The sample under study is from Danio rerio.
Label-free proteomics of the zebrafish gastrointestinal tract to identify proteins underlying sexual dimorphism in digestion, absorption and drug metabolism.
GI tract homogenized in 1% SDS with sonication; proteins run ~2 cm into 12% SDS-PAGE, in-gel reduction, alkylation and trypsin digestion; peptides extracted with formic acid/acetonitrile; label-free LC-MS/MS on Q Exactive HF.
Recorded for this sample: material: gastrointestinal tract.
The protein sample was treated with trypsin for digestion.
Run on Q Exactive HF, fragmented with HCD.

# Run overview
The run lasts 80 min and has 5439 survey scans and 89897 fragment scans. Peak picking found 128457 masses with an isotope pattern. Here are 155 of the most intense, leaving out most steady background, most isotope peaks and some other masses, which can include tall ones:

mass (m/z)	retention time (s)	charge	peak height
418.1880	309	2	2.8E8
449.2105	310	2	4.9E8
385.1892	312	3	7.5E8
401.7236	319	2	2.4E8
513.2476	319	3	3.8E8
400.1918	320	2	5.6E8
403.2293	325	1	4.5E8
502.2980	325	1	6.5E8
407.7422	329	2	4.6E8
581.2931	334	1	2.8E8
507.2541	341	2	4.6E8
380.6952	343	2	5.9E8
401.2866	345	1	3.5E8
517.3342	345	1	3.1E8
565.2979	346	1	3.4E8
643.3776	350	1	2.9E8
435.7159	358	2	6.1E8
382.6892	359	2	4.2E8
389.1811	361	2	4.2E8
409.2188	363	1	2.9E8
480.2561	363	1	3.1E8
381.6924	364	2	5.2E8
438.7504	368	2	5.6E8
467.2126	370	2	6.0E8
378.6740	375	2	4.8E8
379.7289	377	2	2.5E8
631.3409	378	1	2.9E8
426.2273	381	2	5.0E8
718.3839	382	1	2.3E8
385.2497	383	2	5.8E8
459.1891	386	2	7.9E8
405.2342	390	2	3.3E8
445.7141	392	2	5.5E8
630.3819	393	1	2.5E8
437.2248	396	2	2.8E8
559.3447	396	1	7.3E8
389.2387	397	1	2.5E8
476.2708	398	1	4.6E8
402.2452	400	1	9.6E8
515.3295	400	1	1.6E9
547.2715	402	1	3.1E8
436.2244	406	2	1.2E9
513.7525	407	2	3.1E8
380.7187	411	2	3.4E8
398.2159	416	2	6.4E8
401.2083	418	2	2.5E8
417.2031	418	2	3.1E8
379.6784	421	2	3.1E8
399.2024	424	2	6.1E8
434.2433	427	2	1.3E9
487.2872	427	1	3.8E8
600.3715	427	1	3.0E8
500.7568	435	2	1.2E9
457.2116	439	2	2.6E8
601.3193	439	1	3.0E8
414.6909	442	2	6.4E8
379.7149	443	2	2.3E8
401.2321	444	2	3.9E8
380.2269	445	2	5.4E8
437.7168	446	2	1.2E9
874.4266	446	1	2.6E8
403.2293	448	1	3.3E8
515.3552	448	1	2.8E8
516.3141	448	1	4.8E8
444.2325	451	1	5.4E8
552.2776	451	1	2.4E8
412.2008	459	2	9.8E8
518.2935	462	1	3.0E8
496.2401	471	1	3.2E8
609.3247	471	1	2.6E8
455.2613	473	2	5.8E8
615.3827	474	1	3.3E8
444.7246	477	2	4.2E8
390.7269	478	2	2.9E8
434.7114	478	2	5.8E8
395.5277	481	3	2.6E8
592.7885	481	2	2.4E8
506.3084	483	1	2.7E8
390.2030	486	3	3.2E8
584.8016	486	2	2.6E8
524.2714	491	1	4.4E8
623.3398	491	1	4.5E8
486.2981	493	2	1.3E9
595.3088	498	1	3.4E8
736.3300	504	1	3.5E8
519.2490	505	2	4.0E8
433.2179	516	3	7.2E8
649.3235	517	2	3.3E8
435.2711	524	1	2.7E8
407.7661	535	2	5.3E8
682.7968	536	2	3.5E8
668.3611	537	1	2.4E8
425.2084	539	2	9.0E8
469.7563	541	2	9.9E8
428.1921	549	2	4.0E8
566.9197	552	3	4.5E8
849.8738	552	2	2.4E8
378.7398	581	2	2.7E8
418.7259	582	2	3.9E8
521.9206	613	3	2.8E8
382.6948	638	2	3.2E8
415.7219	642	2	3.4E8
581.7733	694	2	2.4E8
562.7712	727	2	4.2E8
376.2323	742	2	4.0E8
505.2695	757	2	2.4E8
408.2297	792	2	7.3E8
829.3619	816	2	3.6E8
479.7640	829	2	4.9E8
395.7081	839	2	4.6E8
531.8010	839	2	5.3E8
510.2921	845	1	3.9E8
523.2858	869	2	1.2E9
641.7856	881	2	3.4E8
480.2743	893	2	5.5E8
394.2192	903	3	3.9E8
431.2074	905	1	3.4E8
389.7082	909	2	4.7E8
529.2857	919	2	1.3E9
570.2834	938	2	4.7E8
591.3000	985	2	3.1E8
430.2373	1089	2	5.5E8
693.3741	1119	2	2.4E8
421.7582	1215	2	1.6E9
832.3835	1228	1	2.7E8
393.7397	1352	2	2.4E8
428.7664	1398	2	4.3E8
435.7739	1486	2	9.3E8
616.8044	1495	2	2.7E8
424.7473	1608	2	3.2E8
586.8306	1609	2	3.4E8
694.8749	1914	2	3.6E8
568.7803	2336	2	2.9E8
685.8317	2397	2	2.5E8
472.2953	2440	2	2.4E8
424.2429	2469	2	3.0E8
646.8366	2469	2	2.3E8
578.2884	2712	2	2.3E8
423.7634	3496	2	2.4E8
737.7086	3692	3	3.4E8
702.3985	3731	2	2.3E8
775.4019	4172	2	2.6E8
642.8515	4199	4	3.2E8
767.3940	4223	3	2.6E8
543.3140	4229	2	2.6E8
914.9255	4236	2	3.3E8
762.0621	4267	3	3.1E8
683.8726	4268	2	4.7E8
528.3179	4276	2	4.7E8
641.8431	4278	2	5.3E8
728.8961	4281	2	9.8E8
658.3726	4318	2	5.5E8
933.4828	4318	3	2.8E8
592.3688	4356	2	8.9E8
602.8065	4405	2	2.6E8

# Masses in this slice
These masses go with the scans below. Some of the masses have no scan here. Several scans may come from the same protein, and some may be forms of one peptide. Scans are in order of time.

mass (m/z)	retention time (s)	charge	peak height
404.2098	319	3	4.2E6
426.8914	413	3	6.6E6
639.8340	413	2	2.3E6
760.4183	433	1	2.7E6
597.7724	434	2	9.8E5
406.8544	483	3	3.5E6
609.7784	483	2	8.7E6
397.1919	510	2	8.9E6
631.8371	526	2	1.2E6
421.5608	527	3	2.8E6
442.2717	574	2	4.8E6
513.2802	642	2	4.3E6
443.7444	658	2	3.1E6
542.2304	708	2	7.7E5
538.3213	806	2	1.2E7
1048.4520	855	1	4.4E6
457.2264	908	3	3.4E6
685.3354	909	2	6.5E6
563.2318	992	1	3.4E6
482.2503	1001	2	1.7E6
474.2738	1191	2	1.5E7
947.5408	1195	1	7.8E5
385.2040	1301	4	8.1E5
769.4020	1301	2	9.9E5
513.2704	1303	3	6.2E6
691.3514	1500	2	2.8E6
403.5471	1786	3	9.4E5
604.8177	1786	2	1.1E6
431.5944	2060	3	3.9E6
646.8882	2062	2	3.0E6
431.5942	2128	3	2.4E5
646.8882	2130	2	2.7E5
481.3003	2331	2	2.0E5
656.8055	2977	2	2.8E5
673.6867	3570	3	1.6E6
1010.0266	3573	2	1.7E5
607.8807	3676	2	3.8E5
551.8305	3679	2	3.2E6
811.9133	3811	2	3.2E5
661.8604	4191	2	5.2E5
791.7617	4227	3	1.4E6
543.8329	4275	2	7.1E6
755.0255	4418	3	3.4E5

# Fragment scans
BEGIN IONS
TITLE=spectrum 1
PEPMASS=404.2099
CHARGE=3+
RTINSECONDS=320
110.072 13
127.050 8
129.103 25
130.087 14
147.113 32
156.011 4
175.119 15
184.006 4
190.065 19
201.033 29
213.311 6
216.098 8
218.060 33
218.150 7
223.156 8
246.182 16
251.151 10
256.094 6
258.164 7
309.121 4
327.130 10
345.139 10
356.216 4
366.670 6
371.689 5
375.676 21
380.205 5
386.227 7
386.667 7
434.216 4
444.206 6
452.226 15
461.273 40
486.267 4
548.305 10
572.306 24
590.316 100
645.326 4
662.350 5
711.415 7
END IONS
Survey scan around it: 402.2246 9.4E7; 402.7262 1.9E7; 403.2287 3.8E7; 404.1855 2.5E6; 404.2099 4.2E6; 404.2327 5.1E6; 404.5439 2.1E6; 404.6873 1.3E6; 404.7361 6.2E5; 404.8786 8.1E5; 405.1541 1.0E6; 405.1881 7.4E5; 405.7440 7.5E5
Assignments: 147.113 y1; 548.305 y5; 662.350 y6; 380.205 y7++; 251.151 b2; 452.226 b4; 129.103 y1-H2O; 130.087 y1-NH3; 645.326 y6-NH3; 371.689 y7-NH3++; 434.216 b4-H2O; 223.156 a2; 110.072 imm. H
Candidate: HISNPNGDKTK
Chance of being right: 99%

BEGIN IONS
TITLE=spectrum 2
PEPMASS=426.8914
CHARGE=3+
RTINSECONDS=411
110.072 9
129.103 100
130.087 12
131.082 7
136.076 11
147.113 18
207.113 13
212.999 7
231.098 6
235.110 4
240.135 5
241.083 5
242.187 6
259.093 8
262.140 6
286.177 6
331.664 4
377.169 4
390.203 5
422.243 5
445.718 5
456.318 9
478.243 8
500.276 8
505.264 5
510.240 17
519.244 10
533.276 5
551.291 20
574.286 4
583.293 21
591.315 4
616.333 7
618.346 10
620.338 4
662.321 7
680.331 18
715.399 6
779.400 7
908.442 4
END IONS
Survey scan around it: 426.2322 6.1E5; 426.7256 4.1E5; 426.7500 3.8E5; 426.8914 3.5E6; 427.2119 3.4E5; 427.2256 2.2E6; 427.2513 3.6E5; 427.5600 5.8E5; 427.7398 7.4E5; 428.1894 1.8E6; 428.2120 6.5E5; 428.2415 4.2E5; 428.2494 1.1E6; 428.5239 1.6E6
Assignments: 147.113 y1; 422.243 y3; 551.291 y4; 680.331 y5; 779.400 y6; 390.203 y6++; 908.442 y7; 519.244 y8++; 583.293 y9++; 242.187 b2; 500.276 b4; 129.103 y1-H2O; 130.087 y1-NH3; 533.276 y4-H2O; 616.333 y5-CH4SO; 662.321 y5-H2O; 331.664 y5-H2O++; 715.399 y6-CH4SO; 445.718 y7-H2O++; 510.240 y8-H2O++; 574.286 y9-H2O++; 231.098 int(EE-CO); 241.083 int(EE-H2O); 259.093 int(EE)
Candidate: LKEEVEEM[+15.9949]KK
Chance of being right: 99%

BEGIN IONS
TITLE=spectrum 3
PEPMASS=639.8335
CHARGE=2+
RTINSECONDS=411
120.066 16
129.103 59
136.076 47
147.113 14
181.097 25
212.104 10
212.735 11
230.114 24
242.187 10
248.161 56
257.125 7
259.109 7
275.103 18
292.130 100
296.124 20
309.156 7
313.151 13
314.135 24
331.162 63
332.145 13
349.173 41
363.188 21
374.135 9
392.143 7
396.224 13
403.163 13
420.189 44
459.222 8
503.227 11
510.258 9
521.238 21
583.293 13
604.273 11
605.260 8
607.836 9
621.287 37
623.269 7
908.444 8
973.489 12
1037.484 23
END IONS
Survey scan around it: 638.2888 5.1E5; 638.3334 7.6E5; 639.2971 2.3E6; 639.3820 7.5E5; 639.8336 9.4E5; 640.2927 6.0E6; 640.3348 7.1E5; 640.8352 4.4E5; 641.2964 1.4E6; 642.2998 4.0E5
Same neutral mass as scan 2, at another charge and at about the same time. Recurring here: scan 2's b2, y1, y7 and y9++.
Assignments: 147.113 y1; 908.444 y7; 1037.484 y8; 583.293 y9++; 242.187 b2; 129.103 y1-H2O; 973.489 y8-CH4SO; 607.836 precursor-CH4SO++
Candidate: LKEEVEEM[+15.9949]KK
Chance of being right: 90%

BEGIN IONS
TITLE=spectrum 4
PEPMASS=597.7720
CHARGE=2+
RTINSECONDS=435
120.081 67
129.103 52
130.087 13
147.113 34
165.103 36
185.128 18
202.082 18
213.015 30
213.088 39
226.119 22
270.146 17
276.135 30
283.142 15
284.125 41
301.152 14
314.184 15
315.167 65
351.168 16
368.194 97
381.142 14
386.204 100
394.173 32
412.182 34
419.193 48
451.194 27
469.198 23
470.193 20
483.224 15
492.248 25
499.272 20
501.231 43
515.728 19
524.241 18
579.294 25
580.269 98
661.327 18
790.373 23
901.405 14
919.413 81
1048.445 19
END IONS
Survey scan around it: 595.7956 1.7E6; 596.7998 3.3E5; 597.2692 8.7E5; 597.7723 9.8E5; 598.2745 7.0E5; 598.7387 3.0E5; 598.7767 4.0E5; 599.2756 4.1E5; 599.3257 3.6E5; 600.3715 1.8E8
Assignments: 147.113 y1; 661.327 y6; 790.373 y7; 919.413 y8; 524.241 y9++; 276.135 b2; 1048.445 b9; 129.103 y1-H2O; 130.087 y1-NH3; 315.167 y3-H2O; 901.405 y8-H2O; 515.728 y9-NH3++; 451.194 b8-H2O++; 120.081 imm. F
Candidate: FQEEGRDGEK
Chance of being right: 99%

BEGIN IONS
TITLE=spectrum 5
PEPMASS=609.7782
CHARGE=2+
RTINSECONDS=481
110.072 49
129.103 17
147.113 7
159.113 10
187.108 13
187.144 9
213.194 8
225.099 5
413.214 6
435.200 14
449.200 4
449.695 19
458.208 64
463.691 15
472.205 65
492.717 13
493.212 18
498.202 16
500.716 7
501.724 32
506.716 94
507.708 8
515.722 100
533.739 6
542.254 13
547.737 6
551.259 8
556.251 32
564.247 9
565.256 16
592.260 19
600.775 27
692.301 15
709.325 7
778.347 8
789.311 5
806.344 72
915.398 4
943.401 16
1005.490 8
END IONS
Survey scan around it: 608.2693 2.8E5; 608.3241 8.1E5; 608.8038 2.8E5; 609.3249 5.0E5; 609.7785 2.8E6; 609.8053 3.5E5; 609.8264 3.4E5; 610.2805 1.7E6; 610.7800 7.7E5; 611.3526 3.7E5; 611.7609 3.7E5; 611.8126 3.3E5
Assignments: 413.214 y4; 435.200 b3; 564.247 b4; 692.301 b5; 806.344 b6; 943.401 b7; 472.205 b7++; 515.722 b8++; 565.256 b9++; 789.311 b6-NH3; 463.691 b7-NH3++; 506.716 b8-H2O++; 556.251 b9-H2O++; 778.347 a6; 600.775 precursor-H2O++; 159.113 int(SV-CO); 187.108 int(SV); 225.099 int(HS); 110.072 imm. H
Candidate: RYDEQNHSVA
Chance of being right: 99%

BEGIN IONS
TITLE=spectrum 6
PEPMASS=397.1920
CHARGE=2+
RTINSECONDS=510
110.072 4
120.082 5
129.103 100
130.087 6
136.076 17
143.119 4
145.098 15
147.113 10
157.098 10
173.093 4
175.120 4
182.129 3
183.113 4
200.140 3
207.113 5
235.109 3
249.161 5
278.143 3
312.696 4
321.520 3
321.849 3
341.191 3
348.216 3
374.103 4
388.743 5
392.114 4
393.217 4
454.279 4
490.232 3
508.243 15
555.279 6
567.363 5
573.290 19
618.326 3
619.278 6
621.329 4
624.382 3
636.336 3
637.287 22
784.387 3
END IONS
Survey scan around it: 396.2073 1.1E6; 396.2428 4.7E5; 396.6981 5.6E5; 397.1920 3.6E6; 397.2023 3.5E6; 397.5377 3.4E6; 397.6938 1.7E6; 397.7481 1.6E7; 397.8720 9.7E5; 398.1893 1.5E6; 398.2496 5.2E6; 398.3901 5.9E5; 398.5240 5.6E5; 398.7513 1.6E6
Assignments: 147.113 y1; 393.217 y3; 508.243 y4; 637.287 y5; 157.098 b2; 130.087 y1-NH3; 490.232 y4-H2O; 573.290 y5-CH4SO; 619.278 y5-H2O; 129.103 a2; 374.103 int(EDM[+15.9949]-H2O); 392.114 int(EDM[+15.9949])
Candidate: GVEDM[+15.9949]VK
Chance of being right: 80%

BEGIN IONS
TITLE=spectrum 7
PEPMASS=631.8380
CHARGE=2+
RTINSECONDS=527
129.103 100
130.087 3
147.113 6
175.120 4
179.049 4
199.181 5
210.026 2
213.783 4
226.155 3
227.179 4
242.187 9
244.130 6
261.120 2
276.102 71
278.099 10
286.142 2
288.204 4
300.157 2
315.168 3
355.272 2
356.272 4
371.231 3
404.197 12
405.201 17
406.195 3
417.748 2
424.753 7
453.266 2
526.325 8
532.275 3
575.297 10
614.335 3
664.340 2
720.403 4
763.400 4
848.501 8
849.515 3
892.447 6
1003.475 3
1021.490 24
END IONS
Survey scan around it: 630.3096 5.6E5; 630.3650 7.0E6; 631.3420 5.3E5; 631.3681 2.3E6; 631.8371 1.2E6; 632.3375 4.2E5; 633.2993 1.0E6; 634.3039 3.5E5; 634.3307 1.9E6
Relative to scan 2, this peptide measures about 15.99 Da lighter. Recurring here: scan 2's b2 and y1. Moved by the same mass, divided by the ion's charge: scan 2's y5 to 664.340, y6 to 763.400, y7 to 892.447, y9++ to 575.297.
Assignments: 147.113 y1; 664.340 y5; 763.400 y6; 892.447 y7; 1021.490 y8; 575.297 y9++; 242.187 b2; 371.231 b3; 129.103 y1-H2O; 130.087 y1-NH3; 1003.475 y8-H2O
Candidate: LKEEVEEMKK
Chance of being right: 99%

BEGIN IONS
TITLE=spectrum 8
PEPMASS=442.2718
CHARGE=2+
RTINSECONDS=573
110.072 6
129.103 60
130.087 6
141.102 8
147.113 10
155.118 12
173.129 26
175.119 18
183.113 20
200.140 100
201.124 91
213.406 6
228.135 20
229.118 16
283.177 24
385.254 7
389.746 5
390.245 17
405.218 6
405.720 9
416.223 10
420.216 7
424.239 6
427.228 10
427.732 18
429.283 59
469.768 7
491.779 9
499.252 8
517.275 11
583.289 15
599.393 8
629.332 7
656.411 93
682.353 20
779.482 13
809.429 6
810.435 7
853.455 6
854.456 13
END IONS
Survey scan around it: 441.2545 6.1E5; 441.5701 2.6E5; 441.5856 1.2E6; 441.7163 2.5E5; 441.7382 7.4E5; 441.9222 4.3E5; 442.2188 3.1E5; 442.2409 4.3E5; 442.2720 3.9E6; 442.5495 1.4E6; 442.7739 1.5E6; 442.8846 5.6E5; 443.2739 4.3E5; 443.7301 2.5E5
Assignments: 147.113 y1; 429.283 y4; 599.393 y6; 656.411 y7; 385.254 y8++; 228.135 b2; 129.103 y1-H2O; 130.087 y1-NH3; 200.140 a2; 283.177 int(PGK)
Candidate: NLGGIPGKK
Chance of being right: 99%

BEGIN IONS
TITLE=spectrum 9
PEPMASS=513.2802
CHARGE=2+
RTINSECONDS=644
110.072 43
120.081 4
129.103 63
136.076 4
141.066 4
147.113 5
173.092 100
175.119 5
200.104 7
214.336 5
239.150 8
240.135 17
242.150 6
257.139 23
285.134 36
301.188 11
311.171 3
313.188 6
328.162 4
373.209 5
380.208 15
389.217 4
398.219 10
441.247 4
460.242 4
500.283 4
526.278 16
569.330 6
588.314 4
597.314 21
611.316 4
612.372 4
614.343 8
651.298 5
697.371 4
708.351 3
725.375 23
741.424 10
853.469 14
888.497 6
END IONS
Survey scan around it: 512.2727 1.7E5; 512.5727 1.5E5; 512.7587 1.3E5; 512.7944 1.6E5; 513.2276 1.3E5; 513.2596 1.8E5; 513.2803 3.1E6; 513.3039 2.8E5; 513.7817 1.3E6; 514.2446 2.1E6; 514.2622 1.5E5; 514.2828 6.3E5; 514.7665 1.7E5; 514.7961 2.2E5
Assignments: 173.092 y2; 301.188 y3; 500.283 y5; 741.424 y7; 888.497 y8; 285.134 b2; 398.219 b3; 526.278 b4; 597.314 b5; 725.375 b6; 853.469 b7; 611.316 y6-NH3; 380.208 b3-H2O; 708.351 b6-NH3; 257.139 a2; 200.104 int(QA); 242.150 int(LQ); 313.188 int(LQA); 328.162 int(QAQ); 389.217 int(FLQ); 441.247 int(LQAQ); 110.072 imm. H; 120.081 imm. F
Candidate: HFLQAQKPG
Chance of being right: 99%

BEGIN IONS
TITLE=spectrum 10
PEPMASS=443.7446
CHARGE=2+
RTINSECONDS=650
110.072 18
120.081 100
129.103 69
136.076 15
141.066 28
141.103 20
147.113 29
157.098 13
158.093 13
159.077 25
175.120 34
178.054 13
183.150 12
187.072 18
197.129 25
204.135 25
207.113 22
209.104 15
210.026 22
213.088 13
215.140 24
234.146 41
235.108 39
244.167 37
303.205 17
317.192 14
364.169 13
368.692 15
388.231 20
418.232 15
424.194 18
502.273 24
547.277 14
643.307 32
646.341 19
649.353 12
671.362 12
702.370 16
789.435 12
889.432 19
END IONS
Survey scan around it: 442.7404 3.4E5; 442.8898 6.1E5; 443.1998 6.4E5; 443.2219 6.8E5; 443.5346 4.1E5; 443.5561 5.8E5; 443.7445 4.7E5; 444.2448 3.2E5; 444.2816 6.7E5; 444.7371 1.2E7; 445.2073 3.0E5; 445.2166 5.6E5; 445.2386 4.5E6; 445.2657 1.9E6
Assignments: 147.113 y1; 204.135 y2; 364.169 y3; 789.435 y7; 129.103 y1-H2O; 141.103 a2
Candidate: PAQIIC[+57.0215]GK
Chance of being right: 90%

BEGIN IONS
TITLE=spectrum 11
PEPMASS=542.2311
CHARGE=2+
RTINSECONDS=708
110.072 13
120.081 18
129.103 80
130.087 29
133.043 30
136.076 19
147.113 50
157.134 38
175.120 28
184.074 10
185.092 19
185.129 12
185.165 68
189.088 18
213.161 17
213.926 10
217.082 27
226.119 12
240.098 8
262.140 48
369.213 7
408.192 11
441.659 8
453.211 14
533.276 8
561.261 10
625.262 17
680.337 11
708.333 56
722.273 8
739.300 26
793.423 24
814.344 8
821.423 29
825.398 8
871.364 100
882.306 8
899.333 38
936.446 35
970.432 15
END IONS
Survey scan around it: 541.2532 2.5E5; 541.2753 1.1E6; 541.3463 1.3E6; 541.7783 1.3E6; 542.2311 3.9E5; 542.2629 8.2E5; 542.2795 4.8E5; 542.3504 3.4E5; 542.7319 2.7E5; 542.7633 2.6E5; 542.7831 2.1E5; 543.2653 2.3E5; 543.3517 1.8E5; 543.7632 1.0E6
Assignments: 175.120 y1; 453.211 y3; 625.262 y5; 739.300 y6; 899.333 y7; 185.129 b2; 722.273 y6-NH3; 882.306 y7-NH3; 441.659 y7-NH3++; 157.134 a2; 133.043 imm. C(cam); 136.076 imm. Y
Candidate: ALC[+57.0215]NGDYDR
Chance of being right: 99%

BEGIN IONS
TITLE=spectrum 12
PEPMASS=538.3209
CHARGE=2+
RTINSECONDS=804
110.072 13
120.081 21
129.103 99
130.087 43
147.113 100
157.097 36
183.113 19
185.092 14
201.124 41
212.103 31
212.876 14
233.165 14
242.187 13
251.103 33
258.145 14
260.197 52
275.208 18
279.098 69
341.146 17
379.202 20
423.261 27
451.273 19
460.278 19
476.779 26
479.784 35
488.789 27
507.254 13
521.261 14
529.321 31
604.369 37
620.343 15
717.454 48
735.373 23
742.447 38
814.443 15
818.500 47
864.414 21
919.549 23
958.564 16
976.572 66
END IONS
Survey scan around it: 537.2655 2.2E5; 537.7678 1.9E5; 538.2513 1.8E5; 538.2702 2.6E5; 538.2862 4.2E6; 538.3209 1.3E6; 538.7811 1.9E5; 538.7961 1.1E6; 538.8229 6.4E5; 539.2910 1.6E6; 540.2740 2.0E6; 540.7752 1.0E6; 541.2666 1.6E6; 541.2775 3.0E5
Assignments: 147.113 y1; 275.208 y2; 604.369 y5; 717.454 y6; 818.500 y7; 919.549 y8; 460.278 y8++; 976.572 y9; 488.789 y9++; 157.097 b2; 258.145 b3; 130.087 y1-NH3; 451.273 y8-H2O++; 958.564 y9-H2O; 479.784 y9-H2O++; 129.103 a2; 529.321 precursor-H2O++; 242.187 int(LK)
Candidate: VGTTLDTLKK
Chance of being right: 99%

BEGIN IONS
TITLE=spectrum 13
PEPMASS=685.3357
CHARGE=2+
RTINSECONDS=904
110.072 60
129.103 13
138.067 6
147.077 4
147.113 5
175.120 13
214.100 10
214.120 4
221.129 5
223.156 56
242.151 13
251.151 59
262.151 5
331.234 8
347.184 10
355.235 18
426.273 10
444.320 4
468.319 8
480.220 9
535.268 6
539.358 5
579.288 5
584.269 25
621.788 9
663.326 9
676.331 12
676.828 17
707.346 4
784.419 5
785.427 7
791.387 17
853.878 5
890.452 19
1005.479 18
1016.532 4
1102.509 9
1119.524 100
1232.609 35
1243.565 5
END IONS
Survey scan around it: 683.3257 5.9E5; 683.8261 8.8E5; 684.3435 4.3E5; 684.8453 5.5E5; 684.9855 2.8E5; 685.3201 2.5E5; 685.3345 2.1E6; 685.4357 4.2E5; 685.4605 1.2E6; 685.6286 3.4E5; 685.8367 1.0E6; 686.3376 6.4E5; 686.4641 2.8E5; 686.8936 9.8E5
Assignments: 175.120 y1; 262.151 y2; 535.268 y4; 663.326 y5; 791.387 y6; 890.452 y7; 1005.479 y8; 1119.524 y9; 1232.609 y10; 251.151 b2; 480.220 b4; 579.288 b5; 707.346 b6; 347.184 b3-H2O; 223.156 a2; 676.331 precursor-H2O++; 676.828 precursor-NH3++; 110.072 imm. H
Candidate: HLNDVQQC[+57.0215]LSR
Chance of being right: 99%

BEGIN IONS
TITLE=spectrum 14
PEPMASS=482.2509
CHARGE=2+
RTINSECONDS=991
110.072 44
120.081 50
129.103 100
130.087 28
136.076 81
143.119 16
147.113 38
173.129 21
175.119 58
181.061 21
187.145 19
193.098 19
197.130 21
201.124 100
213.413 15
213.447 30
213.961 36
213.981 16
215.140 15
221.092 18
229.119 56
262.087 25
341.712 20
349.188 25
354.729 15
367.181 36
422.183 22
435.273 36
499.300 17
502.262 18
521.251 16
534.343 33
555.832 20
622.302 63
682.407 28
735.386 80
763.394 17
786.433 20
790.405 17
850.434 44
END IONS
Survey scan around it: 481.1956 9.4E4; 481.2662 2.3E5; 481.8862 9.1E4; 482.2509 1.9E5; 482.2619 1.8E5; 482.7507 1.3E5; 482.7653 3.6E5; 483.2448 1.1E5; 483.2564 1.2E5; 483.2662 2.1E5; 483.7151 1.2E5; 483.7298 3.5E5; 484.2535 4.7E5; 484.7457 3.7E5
Assignments: 175.119 y1; 422.183 y3; 521.251 y4; 622.302 y5; 735.386 y6; 229.119 b2; 201.124 a2
Candidate: VEITVSC[+57.0215]R
Chance of being right: 90%

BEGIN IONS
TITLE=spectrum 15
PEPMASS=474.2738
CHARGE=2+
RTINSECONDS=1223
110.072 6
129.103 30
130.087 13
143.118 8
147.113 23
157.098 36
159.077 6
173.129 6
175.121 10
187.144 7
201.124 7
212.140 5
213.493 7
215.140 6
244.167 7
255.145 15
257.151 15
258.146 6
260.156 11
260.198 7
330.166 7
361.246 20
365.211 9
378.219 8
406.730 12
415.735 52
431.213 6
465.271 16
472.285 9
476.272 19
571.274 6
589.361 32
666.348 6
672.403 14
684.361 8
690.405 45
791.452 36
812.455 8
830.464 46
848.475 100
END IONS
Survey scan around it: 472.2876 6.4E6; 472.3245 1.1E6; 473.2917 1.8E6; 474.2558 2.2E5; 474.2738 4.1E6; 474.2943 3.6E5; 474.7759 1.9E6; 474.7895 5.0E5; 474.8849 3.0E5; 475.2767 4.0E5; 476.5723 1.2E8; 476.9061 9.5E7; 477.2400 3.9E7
Relative to scan 12, the neutral mass is about 128.09 Da lighter. The peaks in common include scan 12's b2, b3 and y1. Moved by the same mass: that scan's y5 to 476.272 (y4 here), y6 to 589.361 (y5 here), y7 to 690.405 (y6 here), y8 to 791.452 (y7 here), y9 to 848.475 (y8 here).
Assignments: 147.113 y1; 260.198 y2; 361.246 y3; 476.272 y4; 589.361 y5; 690.405 y6; 791.452 y7; 848.475 y8; 157.098 b2; 258.146 b3; 130.087 y1-NH3; 830.464 y8-H2O; 415.735 y8-H2O++; 129.103 a2; 465.271 precursor-H2O++; 159.077 int(GT); 187.144 int(TL-CO); 215.140 int(TL); 330.166 int(TLD); 431.213 int(TTLD)
Candidate: VGTTLDTLK
Chance of being right: 99%

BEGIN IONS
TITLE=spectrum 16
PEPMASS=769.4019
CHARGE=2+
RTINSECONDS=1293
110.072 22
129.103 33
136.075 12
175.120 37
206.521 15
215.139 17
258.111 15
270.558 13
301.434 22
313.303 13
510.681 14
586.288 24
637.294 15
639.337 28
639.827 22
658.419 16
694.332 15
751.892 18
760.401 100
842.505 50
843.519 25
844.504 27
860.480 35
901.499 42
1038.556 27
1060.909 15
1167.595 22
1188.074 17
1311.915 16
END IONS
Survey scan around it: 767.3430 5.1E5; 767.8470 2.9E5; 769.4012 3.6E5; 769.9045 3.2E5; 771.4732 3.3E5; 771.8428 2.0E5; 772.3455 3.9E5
Assignments: 175.120 y1; 658.419 y5; 844.504 y7; 901.499 y8; 1038.556 y9; 1167.595 y10; 637.294 b5; 639.337 y11-H2O++; 639.827 y11-NH3++; 215.139 a2; 760.401 precursor-H2O++; 110.072 imm. H
Candidate: ELQEHGADELLKR
Chance of being right: 99%

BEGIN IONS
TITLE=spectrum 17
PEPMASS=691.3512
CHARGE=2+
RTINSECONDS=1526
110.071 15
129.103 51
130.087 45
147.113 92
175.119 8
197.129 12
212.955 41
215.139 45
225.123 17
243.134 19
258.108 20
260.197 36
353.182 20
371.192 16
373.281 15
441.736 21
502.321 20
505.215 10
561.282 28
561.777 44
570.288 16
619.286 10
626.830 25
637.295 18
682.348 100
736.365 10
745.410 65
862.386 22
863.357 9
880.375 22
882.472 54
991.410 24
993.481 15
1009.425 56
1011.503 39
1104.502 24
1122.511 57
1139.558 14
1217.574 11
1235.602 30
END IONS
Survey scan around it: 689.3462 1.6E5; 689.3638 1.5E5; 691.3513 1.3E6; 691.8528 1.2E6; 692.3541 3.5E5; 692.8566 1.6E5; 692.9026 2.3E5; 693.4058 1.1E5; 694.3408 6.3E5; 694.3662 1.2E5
Compared with scan 16, the neutral mass is about 156.10 Da lighter. The peaks in common include scan 16's b5. Moved by the same mass: scan 16's y5 to 502.321 (y4 here), y8 to 745.410 (y7 here), y9 to 882.472 (y8 here), y10 to 1011.503 (y9 here).
Assignments: 147.113 y1; 260.197 y2; 373.281 y3; 502.321 y4; 745.410 y7; 882.472 y8; 441.736 y8++; 1011.503 y9; 1139.558 y10; 570.288 y10++; 626.830 y11++; 243.134 b2; 371.192 b3; 637.295 b5; 880.375 b8; 1009.425 b9; 505.215 b9++; 1122.511 b10; 1235.602 b11; 129.103 y1-H2O; 130.087 y1-NH3; 561.282 y10-H2O++; 561.777 y10-NH3++; 225.123 b2-H2O; 353.182 b3-H2O; 619.286 b5-H2O; 863.357 b8-NH3; 991.410 b9-H2O; 1104.502 b10-H2O; 1217.574 b11-H2O; 215.139 a2; 682.348 precursor-H2O++; 258.108 int(QE); 110.071 imm. H
Candidate: ELQEHGADELLK
Chance of being right: 99%

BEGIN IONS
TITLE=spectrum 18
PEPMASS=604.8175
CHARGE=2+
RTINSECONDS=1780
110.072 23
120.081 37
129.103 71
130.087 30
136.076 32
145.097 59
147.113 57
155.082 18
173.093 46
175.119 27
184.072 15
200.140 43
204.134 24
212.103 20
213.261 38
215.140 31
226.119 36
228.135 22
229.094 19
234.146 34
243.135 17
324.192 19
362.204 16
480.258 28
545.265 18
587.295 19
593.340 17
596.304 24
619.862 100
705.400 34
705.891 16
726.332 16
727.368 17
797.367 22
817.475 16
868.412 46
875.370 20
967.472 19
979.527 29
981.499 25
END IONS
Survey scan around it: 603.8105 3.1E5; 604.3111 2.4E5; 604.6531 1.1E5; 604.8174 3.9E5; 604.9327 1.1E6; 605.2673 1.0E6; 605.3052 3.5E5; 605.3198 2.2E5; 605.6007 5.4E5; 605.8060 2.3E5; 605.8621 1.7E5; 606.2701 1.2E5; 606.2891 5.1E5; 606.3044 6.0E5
Assignments: 147.113 y1; 234.146 y2; 868.412 y7; 981.499 y8; 228.135 b2; 727.368 b6; 129.103 y1-H2O; 130.087 y1-NH3; 324.192 b3-NH3; 200.140 a2; 596.304 precursor-NH3++; 120.081 imm. F
Candidate: NLLDRDTFSK
Chance of being right: 99%

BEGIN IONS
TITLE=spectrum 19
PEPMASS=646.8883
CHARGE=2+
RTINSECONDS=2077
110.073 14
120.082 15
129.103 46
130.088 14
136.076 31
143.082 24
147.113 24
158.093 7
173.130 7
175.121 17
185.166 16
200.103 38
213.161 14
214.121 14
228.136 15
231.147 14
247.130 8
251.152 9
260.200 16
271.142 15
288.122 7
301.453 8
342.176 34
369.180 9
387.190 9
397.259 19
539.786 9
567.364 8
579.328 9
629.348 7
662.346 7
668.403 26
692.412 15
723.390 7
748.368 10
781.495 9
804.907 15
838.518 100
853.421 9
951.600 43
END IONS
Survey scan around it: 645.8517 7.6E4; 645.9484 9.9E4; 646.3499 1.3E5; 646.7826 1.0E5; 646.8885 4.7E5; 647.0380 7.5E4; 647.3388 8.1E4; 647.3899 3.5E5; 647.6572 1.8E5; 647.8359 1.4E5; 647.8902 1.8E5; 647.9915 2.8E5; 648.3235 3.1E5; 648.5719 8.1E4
Assignments: 147.113 y1; 260.200 y2; 397.259 y3; 567.364 y5; 668.403 y6; 781.495 y7; 838.518 y8; 951.600 y9; 143.082 b2; 214.121 b3; 342.176 b4; 129.103 y1-H2O; 130.088 y1-NH3; 200.103 int(AQ); 251.152 int(HI); 271.142 int(AAQ); 110.073 imm. H
Candidate: AAAQIGITAVHIK
Chance of being right: 99%

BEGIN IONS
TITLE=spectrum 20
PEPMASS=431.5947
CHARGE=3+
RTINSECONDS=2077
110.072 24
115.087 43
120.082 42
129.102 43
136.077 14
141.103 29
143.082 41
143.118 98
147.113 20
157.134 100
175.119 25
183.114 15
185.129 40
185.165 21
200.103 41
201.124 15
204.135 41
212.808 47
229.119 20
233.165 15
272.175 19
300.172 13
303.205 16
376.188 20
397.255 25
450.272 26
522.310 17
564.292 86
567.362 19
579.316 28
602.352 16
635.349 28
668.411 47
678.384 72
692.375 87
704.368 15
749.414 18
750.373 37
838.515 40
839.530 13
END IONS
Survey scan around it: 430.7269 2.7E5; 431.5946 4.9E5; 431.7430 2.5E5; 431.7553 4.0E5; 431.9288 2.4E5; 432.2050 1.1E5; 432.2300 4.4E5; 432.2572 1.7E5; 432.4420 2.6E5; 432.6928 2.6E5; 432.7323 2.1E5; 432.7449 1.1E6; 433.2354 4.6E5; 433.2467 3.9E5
Same neutral mass as scan 19, at another charge and at about the same time. Recurring here: that scan's b2, y1, y3, y5, y6 and y8.
Assignments: 147.113 y1; 397.255 y3; 567.362 y5; 668.411 y6; 838.515 y8; 143.082 b2; 129.102 y1-H2O; 115.087 a2; 110.072 imm. H
Candidate: AAAQIGITAVHIK
Chance of being right: 99%

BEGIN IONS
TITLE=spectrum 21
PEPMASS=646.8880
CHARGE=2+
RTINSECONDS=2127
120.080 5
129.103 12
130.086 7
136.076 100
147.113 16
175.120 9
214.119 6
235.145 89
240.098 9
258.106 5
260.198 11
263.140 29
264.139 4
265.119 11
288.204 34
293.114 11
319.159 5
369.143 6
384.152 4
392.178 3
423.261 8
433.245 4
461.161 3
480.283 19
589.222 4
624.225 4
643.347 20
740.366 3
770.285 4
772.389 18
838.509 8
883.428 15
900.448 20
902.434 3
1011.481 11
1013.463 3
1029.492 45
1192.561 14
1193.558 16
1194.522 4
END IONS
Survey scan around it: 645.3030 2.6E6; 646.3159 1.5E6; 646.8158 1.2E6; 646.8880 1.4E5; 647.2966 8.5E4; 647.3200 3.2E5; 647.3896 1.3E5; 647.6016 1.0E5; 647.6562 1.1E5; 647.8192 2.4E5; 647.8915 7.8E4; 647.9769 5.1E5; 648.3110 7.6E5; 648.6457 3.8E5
The same precursor as scan 19. Shared peaks include that scan's b3, y1, y2 and y8.
Assignments: 147.113 y1; 260.198 y2; 838.509 y8; 214.119 b3; 129.103 y1-H2O; 130.086 y1-NH3
Candidate: AAAQIGITAVHIK
Chance of being right: 90%
Probable co-eluting peptide: VYEQEYGYLK (2+, m/z 646.32): 263.140 b2; 392.178 b3; 423.261 y3; 480.283 y4; 643.347 y5; 772.389 y6; 900.448 y7; 1029.492 y8

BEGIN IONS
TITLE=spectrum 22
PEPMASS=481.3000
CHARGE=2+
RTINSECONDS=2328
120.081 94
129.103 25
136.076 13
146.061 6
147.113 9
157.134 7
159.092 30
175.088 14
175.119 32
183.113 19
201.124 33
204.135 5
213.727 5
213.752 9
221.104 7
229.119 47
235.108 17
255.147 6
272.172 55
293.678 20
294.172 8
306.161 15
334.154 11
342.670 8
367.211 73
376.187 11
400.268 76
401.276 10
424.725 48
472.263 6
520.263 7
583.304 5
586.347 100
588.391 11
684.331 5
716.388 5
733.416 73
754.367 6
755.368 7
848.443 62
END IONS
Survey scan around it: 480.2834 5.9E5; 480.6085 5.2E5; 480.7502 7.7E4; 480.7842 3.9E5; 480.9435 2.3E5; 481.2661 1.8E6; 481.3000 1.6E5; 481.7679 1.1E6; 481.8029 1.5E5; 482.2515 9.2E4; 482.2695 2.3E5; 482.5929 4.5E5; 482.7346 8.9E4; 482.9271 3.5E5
Assignments: -
Candidate: no reliable match

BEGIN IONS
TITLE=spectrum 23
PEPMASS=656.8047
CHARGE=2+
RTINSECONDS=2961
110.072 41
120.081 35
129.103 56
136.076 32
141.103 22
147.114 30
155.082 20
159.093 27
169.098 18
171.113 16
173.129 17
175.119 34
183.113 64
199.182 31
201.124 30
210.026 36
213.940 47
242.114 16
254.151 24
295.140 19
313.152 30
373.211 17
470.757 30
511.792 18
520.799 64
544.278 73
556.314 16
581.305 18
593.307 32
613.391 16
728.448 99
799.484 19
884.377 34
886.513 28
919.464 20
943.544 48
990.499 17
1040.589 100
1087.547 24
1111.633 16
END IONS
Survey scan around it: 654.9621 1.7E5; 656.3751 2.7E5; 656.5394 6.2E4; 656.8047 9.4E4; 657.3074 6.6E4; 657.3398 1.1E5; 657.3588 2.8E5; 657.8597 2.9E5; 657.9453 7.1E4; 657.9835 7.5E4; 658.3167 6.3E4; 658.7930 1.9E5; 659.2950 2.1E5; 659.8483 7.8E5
Assignments: 147.114 y1; 884.377 y7; 129.103 y1-H2O; 120.081 imm. F
Candidate: ESVLMQFC[+57.0215]GNK
Chance of being right: 60%
Probable co-eluting peptide: VTAPGSAPVLFPR (2+, m/z 656.37): 175.119 y1; 201.124 b2; 728.448 y6; 799.484 y7; 886.513 y8; 1040.589 y10; 1111.633 y11

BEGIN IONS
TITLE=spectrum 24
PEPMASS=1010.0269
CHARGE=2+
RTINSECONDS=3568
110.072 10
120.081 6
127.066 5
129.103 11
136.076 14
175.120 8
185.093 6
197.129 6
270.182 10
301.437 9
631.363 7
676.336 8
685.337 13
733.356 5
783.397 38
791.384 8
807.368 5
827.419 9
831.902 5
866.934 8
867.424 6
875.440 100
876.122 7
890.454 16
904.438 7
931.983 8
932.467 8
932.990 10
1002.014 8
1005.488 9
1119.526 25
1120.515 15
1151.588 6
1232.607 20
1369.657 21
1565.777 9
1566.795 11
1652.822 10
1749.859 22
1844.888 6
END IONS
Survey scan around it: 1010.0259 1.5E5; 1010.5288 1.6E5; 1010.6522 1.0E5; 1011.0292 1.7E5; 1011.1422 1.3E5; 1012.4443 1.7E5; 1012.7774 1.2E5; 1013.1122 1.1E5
Against scan 13, this peptide measures about 649.38 Da heavier. The peaks in common include scan 13's y1, y6, y7, y8, y9 and y10.
Assignments: 175.120 y1; 791.384 y6; 890.454 y7; 1005.488 y8; 1119.526 y9; 1232.607 y10; 1369.657 y11; 685.337 y11++; 1565.777 y13; 783.397 y13++; 1652.822 y14; 1749.859 y15; 875.440 y15++; 931.983 y16++; 270.182 b3; 676.336 y11-H2O++; 866.934 y15-NH3++; 129.103 a2; 185.093 int(PS); 197.129 int(PV); 110.072 imm. H
Candidate: GVIPSPVHLNDVQQC[+57.0215]LSR
Chance of being right: 99%

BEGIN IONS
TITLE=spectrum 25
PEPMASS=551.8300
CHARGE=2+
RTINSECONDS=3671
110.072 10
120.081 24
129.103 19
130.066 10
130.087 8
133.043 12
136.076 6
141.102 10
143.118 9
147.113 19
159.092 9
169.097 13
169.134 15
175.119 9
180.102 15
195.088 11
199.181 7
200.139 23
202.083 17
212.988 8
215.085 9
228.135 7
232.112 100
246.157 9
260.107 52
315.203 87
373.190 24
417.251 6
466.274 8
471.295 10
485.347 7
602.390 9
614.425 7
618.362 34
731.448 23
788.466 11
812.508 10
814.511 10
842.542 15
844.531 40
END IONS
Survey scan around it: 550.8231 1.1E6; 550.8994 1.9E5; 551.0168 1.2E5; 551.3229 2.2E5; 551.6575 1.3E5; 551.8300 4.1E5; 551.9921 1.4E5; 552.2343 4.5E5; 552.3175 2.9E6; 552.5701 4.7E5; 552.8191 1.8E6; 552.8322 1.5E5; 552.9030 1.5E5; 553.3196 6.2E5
Assignments: 147.113 y1; 614.425 y5; 842.542 y7; 129.103 y1-H2O; 130.087 y1-NH3
Candidate: IM[+15.9949]DILIQLK
Chance of being right: 90%
Probable co-eluting peptide: C[+57.0215]VLIFGVPAK (2+, m/z 552.32): 260.107 b2; 315.203 y3; 373.190 b3; 471.295 y5; 618.362 y6; 731.448 y7; 844.531 y8

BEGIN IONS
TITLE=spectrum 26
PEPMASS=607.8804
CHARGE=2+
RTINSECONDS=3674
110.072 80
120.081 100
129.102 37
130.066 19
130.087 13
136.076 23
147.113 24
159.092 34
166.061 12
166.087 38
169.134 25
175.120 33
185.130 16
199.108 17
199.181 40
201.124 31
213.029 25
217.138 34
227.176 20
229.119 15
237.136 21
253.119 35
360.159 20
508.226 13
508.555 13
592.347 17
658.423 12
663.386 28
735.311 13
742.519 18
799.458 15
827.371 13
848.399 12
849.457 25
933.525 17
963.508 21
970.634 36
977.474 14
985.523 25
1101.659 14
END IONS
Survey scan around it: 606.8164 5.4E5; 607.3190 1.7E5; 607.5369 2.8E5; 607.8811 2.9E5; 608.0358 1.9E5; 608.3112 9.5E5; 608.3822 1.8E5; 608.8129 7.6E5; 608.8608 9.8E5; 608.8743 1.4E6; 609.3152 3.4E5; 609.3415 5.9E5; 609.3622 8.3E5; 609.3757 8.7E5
Assignments: 147.113 y1; 742.519 y6; 970.634 y8; 360.159 b3; 129.102 y1-H2O; 130.087 y1-NH3; 217.138 a2
Candidate: IMDILIQLKK
Chance of being right: 99%

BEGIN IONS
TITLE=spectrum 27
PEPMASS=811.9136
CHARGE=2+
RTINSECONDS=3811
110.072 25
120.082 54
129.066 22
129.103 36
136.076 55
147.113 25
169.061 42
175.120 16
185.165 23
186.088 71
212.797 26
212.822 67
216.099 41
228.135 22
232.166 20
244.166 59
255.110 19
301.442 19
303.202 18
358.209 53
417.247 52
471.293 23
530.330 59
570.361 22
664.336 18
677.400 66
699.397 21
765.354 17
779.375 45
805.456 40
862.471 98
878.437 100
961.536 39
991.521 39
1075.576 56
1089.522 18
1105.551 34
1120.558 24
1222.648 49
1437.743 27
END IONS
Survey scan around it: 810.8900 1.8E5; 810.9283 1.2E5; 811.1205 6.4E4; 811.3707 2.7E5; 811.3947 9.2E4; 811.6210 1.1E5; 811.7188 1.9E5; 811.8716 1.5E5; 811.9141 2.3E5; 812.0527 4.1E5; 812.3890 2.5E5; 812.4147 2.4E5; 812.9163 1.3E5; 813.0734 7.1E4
Assignments: 147.113 y1; 244.166 y2; 358.209 y3; 471.293 y4; 570.361 y5; 699.397 y6; 862.471 y7; 961.536 y8; 1075.576 y9; 1222.648 y10; 1437.743 y12; 186.088 b2; 129.103 y1-H2O; 169.061 b2-NH3; 255.110 b3-H2O; 216.099 int(QS); 228.135 int(IN); 120.082 imm. F; 136.076 imm. Y
Candidate: GQSQFNVYEVINPK
Chance of being right: 75%
Other possibilities: GQSQFNVYEVLNPK (20%)

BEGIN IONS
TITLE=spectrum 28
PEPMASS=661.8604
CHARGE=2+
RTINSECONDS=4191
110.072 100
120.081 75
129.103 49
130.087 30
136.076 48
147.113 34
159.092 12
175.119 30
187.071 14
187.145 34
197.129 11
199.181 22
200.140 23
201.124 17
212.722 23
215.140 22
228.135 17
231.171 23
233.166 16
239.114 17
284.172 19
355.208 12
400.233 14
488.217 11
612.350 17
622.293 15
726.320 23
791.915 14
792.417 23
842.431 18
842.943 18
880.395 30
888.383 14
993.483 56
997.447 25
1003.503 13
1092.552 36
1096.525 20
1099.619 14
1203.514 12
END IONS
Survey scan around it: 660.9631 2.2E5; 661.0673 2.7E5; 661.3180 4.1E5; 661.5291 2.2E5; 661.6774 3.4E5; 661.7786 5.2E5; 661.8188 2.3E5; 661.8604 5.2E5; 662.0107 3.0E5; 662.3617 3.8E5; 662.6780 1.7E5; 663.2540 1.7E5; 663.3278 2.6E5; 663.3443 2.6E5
Assignments: 231.171 y2; 239.114 b2; 726.320 b6; 880.395 b8; 993.483 b9; 1092.552 b10; 488.217 int(PNFE); 110.072 imm. H; 120.081 imm. F
Candidate: THPNFEPGLVVL
Chance of being right: 75%

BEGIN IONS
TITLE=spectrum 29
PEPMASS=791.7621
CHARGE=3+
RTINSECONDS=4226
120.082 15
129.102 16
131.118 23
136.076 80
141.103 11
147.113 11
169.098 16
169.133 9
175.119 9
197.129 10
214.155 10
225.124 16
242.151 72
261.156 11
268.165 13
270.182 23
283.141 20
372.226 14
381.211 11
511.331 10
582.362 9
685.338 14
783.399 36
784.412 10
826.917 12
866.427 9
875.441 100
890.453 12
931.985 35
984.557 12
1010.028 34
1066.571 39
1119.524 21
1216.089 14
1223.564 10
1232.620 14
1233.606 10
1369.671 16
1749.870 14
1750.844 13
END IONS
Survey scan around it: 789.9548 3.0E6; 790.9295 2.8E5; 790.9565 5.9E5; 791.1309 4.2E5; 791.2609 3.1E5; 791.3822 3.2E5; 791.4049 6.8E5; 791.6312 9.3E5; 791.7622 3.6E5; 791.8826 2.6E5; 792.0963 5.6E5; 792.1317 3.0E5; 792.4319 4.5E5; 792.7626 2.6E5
Compared with scan 24, this peptide measures about 354.23 Da heavier. Recurring here: scan 24's y9, y10, y11, y11++, y13++, y15, y15++ and y16++.
Assignments: 175.119 y1; 890.453 y7; 1119.524 y9; 1232.620 y10; 1369.671 y11; 685.338 y11++; 783.399 y13++; 826.917 y14++; 1749.870 y15; 875.441 y15++; 931.985 y16++; 1010.028 y18++; 1066.571 y19++; 242.151 b2; 511.331 b5; 225.124 b2-NH3; 214.155 a2; 169.133 int(PV-CO); 197.129 int(PV); 270.182 int(LGV)
Candidate: IQLGVIPSPVHLNDVQQC[+57.0215]LSR
Chance of being right: 99%

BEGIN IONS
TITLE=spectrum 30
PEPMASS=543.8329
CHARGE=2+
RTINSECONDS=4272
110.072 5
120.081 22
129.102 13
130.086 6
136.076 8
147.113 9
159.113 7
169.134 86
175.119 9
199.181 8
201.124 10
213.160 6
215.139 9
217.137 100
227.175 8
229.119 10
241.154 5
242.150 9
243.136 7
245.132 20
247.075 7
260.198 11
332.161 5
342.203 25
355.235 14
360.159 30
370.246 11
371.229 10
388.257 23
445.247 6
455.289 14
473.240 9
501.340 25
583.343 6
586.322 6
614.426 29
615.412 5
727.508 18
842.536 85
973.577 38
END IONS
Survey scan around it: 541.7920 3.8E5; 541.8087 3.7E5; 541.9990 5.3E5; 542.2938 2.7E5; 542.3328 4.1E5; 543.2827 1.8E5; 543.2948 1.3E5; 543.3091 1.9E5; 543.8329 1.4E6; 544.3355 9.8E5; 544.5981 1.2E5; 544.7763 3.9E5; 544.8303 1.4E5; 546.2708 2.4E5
Compared with scan 25, the neutral mass is about 15.99 Da lighter. Shared peaks include scan 25's y1, y5 and y7.
Assignments: 147.113 y1; 260.198 y2; 388.257 y3; 501.340 y4; 614.426 y5; 727.508 y6; 842.536 y7; 973.577 y8; 245.132 b2; 360.159 b3; 473.240 b4; 586.322 b5; 129.102 y1-H2O; 130.086 y1-NH3; 370.246 y3-H2O; 371.229 y3-NH3; 217.137 a2; 332.161 a3; 445.247 a4; 199.181 int(IL-CO); 201.124 int(DI-CO); 227.175 int(IL); 229.119 int(DI); 242.150 int(IQ); 247.075 int(MD); 342.203 int(DIL); 355.235 int(LIQ); 455.289 int(DILI)
Candidate: IMDILIQLK
Chance of being right: 99%

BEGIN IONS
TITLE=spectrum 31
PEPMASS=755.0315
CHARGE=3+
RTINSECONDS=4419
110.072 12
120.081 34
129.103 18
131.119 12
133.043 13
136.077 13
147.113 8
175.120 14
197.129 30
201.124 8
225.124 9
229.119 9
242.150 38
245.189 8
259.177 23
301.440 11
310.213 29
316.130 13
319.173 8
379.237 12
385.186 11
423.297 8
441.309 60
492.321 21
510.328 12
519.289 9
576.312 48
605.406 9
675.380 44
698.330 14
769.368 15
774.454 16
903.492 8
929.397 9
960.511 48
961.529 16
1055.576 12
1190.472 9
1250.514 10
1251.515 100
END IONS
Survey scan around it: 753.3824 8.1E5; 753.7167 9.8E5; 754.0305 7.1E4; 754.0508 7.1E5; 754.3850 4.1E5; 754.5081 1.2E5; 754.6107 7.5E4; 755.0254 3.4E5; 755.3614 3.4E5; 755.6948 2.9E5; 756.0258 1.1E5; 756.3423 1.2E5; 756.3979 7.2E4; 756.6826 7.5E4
Assignments: 175.120 y1; 319.173 y3; 519.289 y5; 576.312 y6; 675.380 y7; 774.454 y8; 903.492 y9; 960.511 y10; 698.330 b6; 769.368 b7; 385.186 b7++; 929.397 b8; 1190.472 b10; 110.072 imm. H; 120.081 imm. F; 133.043 imm. C(cam)
Candidate: HDFLGQAC[+57.0215]C[+57.0215]TLGEVVGSLGSR
Chance of being right: 90%

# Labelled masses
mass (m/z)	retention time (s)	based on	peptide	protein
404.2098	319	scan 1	HISNPNGDKTK	arpc2
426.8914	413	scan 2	LKEEVEEM[+15.9949]KK	mthfd1b
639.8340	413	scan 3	LKEEVEEM[+15.9949]KK	mthfd1b
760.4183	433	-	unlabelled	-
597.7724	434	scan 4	FQEEGRDGEK	arpc2
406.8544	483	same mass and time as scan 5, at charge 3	RYDEQNHSVA	Uncharacterized protein isoform X1 (A0A8M9PY66)
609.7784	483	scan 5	RYDEQNHSVA	Uncharacterized protein isoform X1 (A0A8M9PY66)
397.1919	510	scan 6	GVEDM[+15.9949]VK (uncertain)	Uncharacterized protein isoform X1 (A0A8M9PY66), if the peptide is right
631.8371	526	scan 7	LKEEVEEMKK	mthfd1b
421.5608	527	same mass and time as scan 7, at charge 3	LKEEVEEMKK	mthfd1b
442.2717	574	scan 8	NLGGIPGKK	Copine-8 (A0A8M2BC78)
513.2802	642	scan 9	HFLQAQKPG	mthfd1b
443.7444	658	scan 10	PAQIIC[+57.0215]GK	mthfd1b
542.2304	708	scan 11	ALC[+57.0215]NGDYDR	Copine-8 (A0A8M2BC78)
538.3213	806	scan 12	VGTTLDTLKK	Uncharacterized protein isoform X1 (A0A8M9PY66)
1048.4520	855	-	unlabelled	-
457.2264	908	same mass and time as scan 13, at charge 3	HLNDVQQC[+57.0215]LSR	Uncharacterized protein isoform X1 (A0A8M9PY66)
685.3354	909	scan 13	HLNDVQQC[+57.0215]LSR	Uncharacterized protein isoform X1 (A0A8M9PY66)
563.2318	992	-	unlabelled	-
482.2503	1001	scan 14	VEITVSC[+57.0215]R	Copine-8 (A0A8M2BC78)
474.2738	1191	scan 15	VGTTLDTLK	Uncharacterized protein isoform X1 (A0A8M9PY66)
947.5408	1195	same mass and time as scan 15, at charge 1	VGTTLDTLK	Uncharacterized protein isoform X1 (A0A8M9PY66)
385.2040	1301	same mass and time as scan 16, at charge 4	ELQEHGADELLKR	arpc2
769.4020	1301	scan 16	ELQEHGADELLKR	arpc2
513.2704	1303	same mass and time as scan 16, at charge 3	ELQEHGADELLKR	arpc2
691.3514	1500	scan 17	ELQEHGADELLK	arpc2
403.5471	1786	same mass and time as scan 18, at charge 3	NLLDRDTFSK	Copine-8 (A0A8M2BC78)
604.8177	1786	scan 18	NLLDRDTFSK	Copine-8 (A0A8M2BC78)
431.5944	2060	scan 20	AAAQIGITAVHIK	mthfd1b
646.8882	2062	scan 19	AAAQIGITAVHIK	mthfd1b
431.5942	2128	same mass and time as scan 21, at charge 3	AAAQIGITAVHIK	mthfd1b
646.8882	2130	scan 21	AAAQIGITAVHIK	mthfd1b
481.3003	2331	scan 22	unlabelled	-
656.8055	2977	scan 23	ESVLMQFC[+57.0215]GNK (uncertain)	Copine-8 (A0A8M2BC78), if the peptide is right
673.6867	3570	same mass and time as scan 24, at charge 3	GVIPSPVHLNDVQQC[+57.0215]LSR	Uncharacterized protein isoform X1 (A0A8M9PY66)
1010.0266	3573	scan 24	GVIPSPVHLNDVQQC[+57.0215]LSR	Uncharacterized protein isoform X1 (A0A8M9PY66)
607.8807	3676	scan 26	IMDILIQLKK	Uncharacterized protein isoform X1 (A0A8M9PY66)
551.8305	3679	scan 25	IM[+15.9949]DILIQLK	Uncharacterized protein isoform X1 (A0A8M9PY66)
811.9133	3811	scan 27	GQSQFNVYEVINPK (I or L uncertain)	Copine-8 (A0A8M2BC78)
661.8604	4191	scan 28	THPNFEPGLVVL (uncertain)	mthfd1b, if the peptide is right
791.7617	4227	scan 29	IQLGVIPSPVHLNDVQQC[+57.0215]LSR	Uncharacterized protein isoform X1 (A0A8M9PY66)
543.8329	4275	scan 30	IMDILIQLK	Uncharacterized protein isoform X1 (A0A8M9PY66)
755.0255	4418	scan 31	HDFLGQAC[+57.0215]C[+57.0215]TLGEVVGSLGSR	Copine-8 (A0A8M2BC78)

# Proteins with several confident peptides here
- Scans 1, 4, 16 and 17: 4 peptides of Arp2/3 complex 34 kDa subunit (arpc2, Q6P2T5). These scans cover residues 44-54, 66-78 and 131-140 of its 299 residues.
- Scans 2, 3, 7, 9, 10, 19, 20 and 21: 4 peptides of C-1-tetrahydrofolate synthase, cytoplasmic (mthfd1b, Q7ZVV5). These scans cover residues 2-9, 19-28, 58-70 and 292-300 of its 934 residues. Scan 28 may belong here too.
- Scans 5, 12, 13, 15, 24, 25, 26, 29 and 30: 8 peptides of Uncharacterized protein isoform X1 (LOC100330485, A0A8M9PY66). These scans cover residues 144-153, 290-320 and 325-334 of its 427 residues. Scan 6 may belong here too.
- Scans 8, 11, 14, 18, 27 and 31: 6 peptides of Copine-8 (LOC101886030, A0A8M2BC78). These scans cover residues 30-47, 114-134, 138-146, 223-231 and 262-275 of its 568 residues. Scan 23 may belong here too.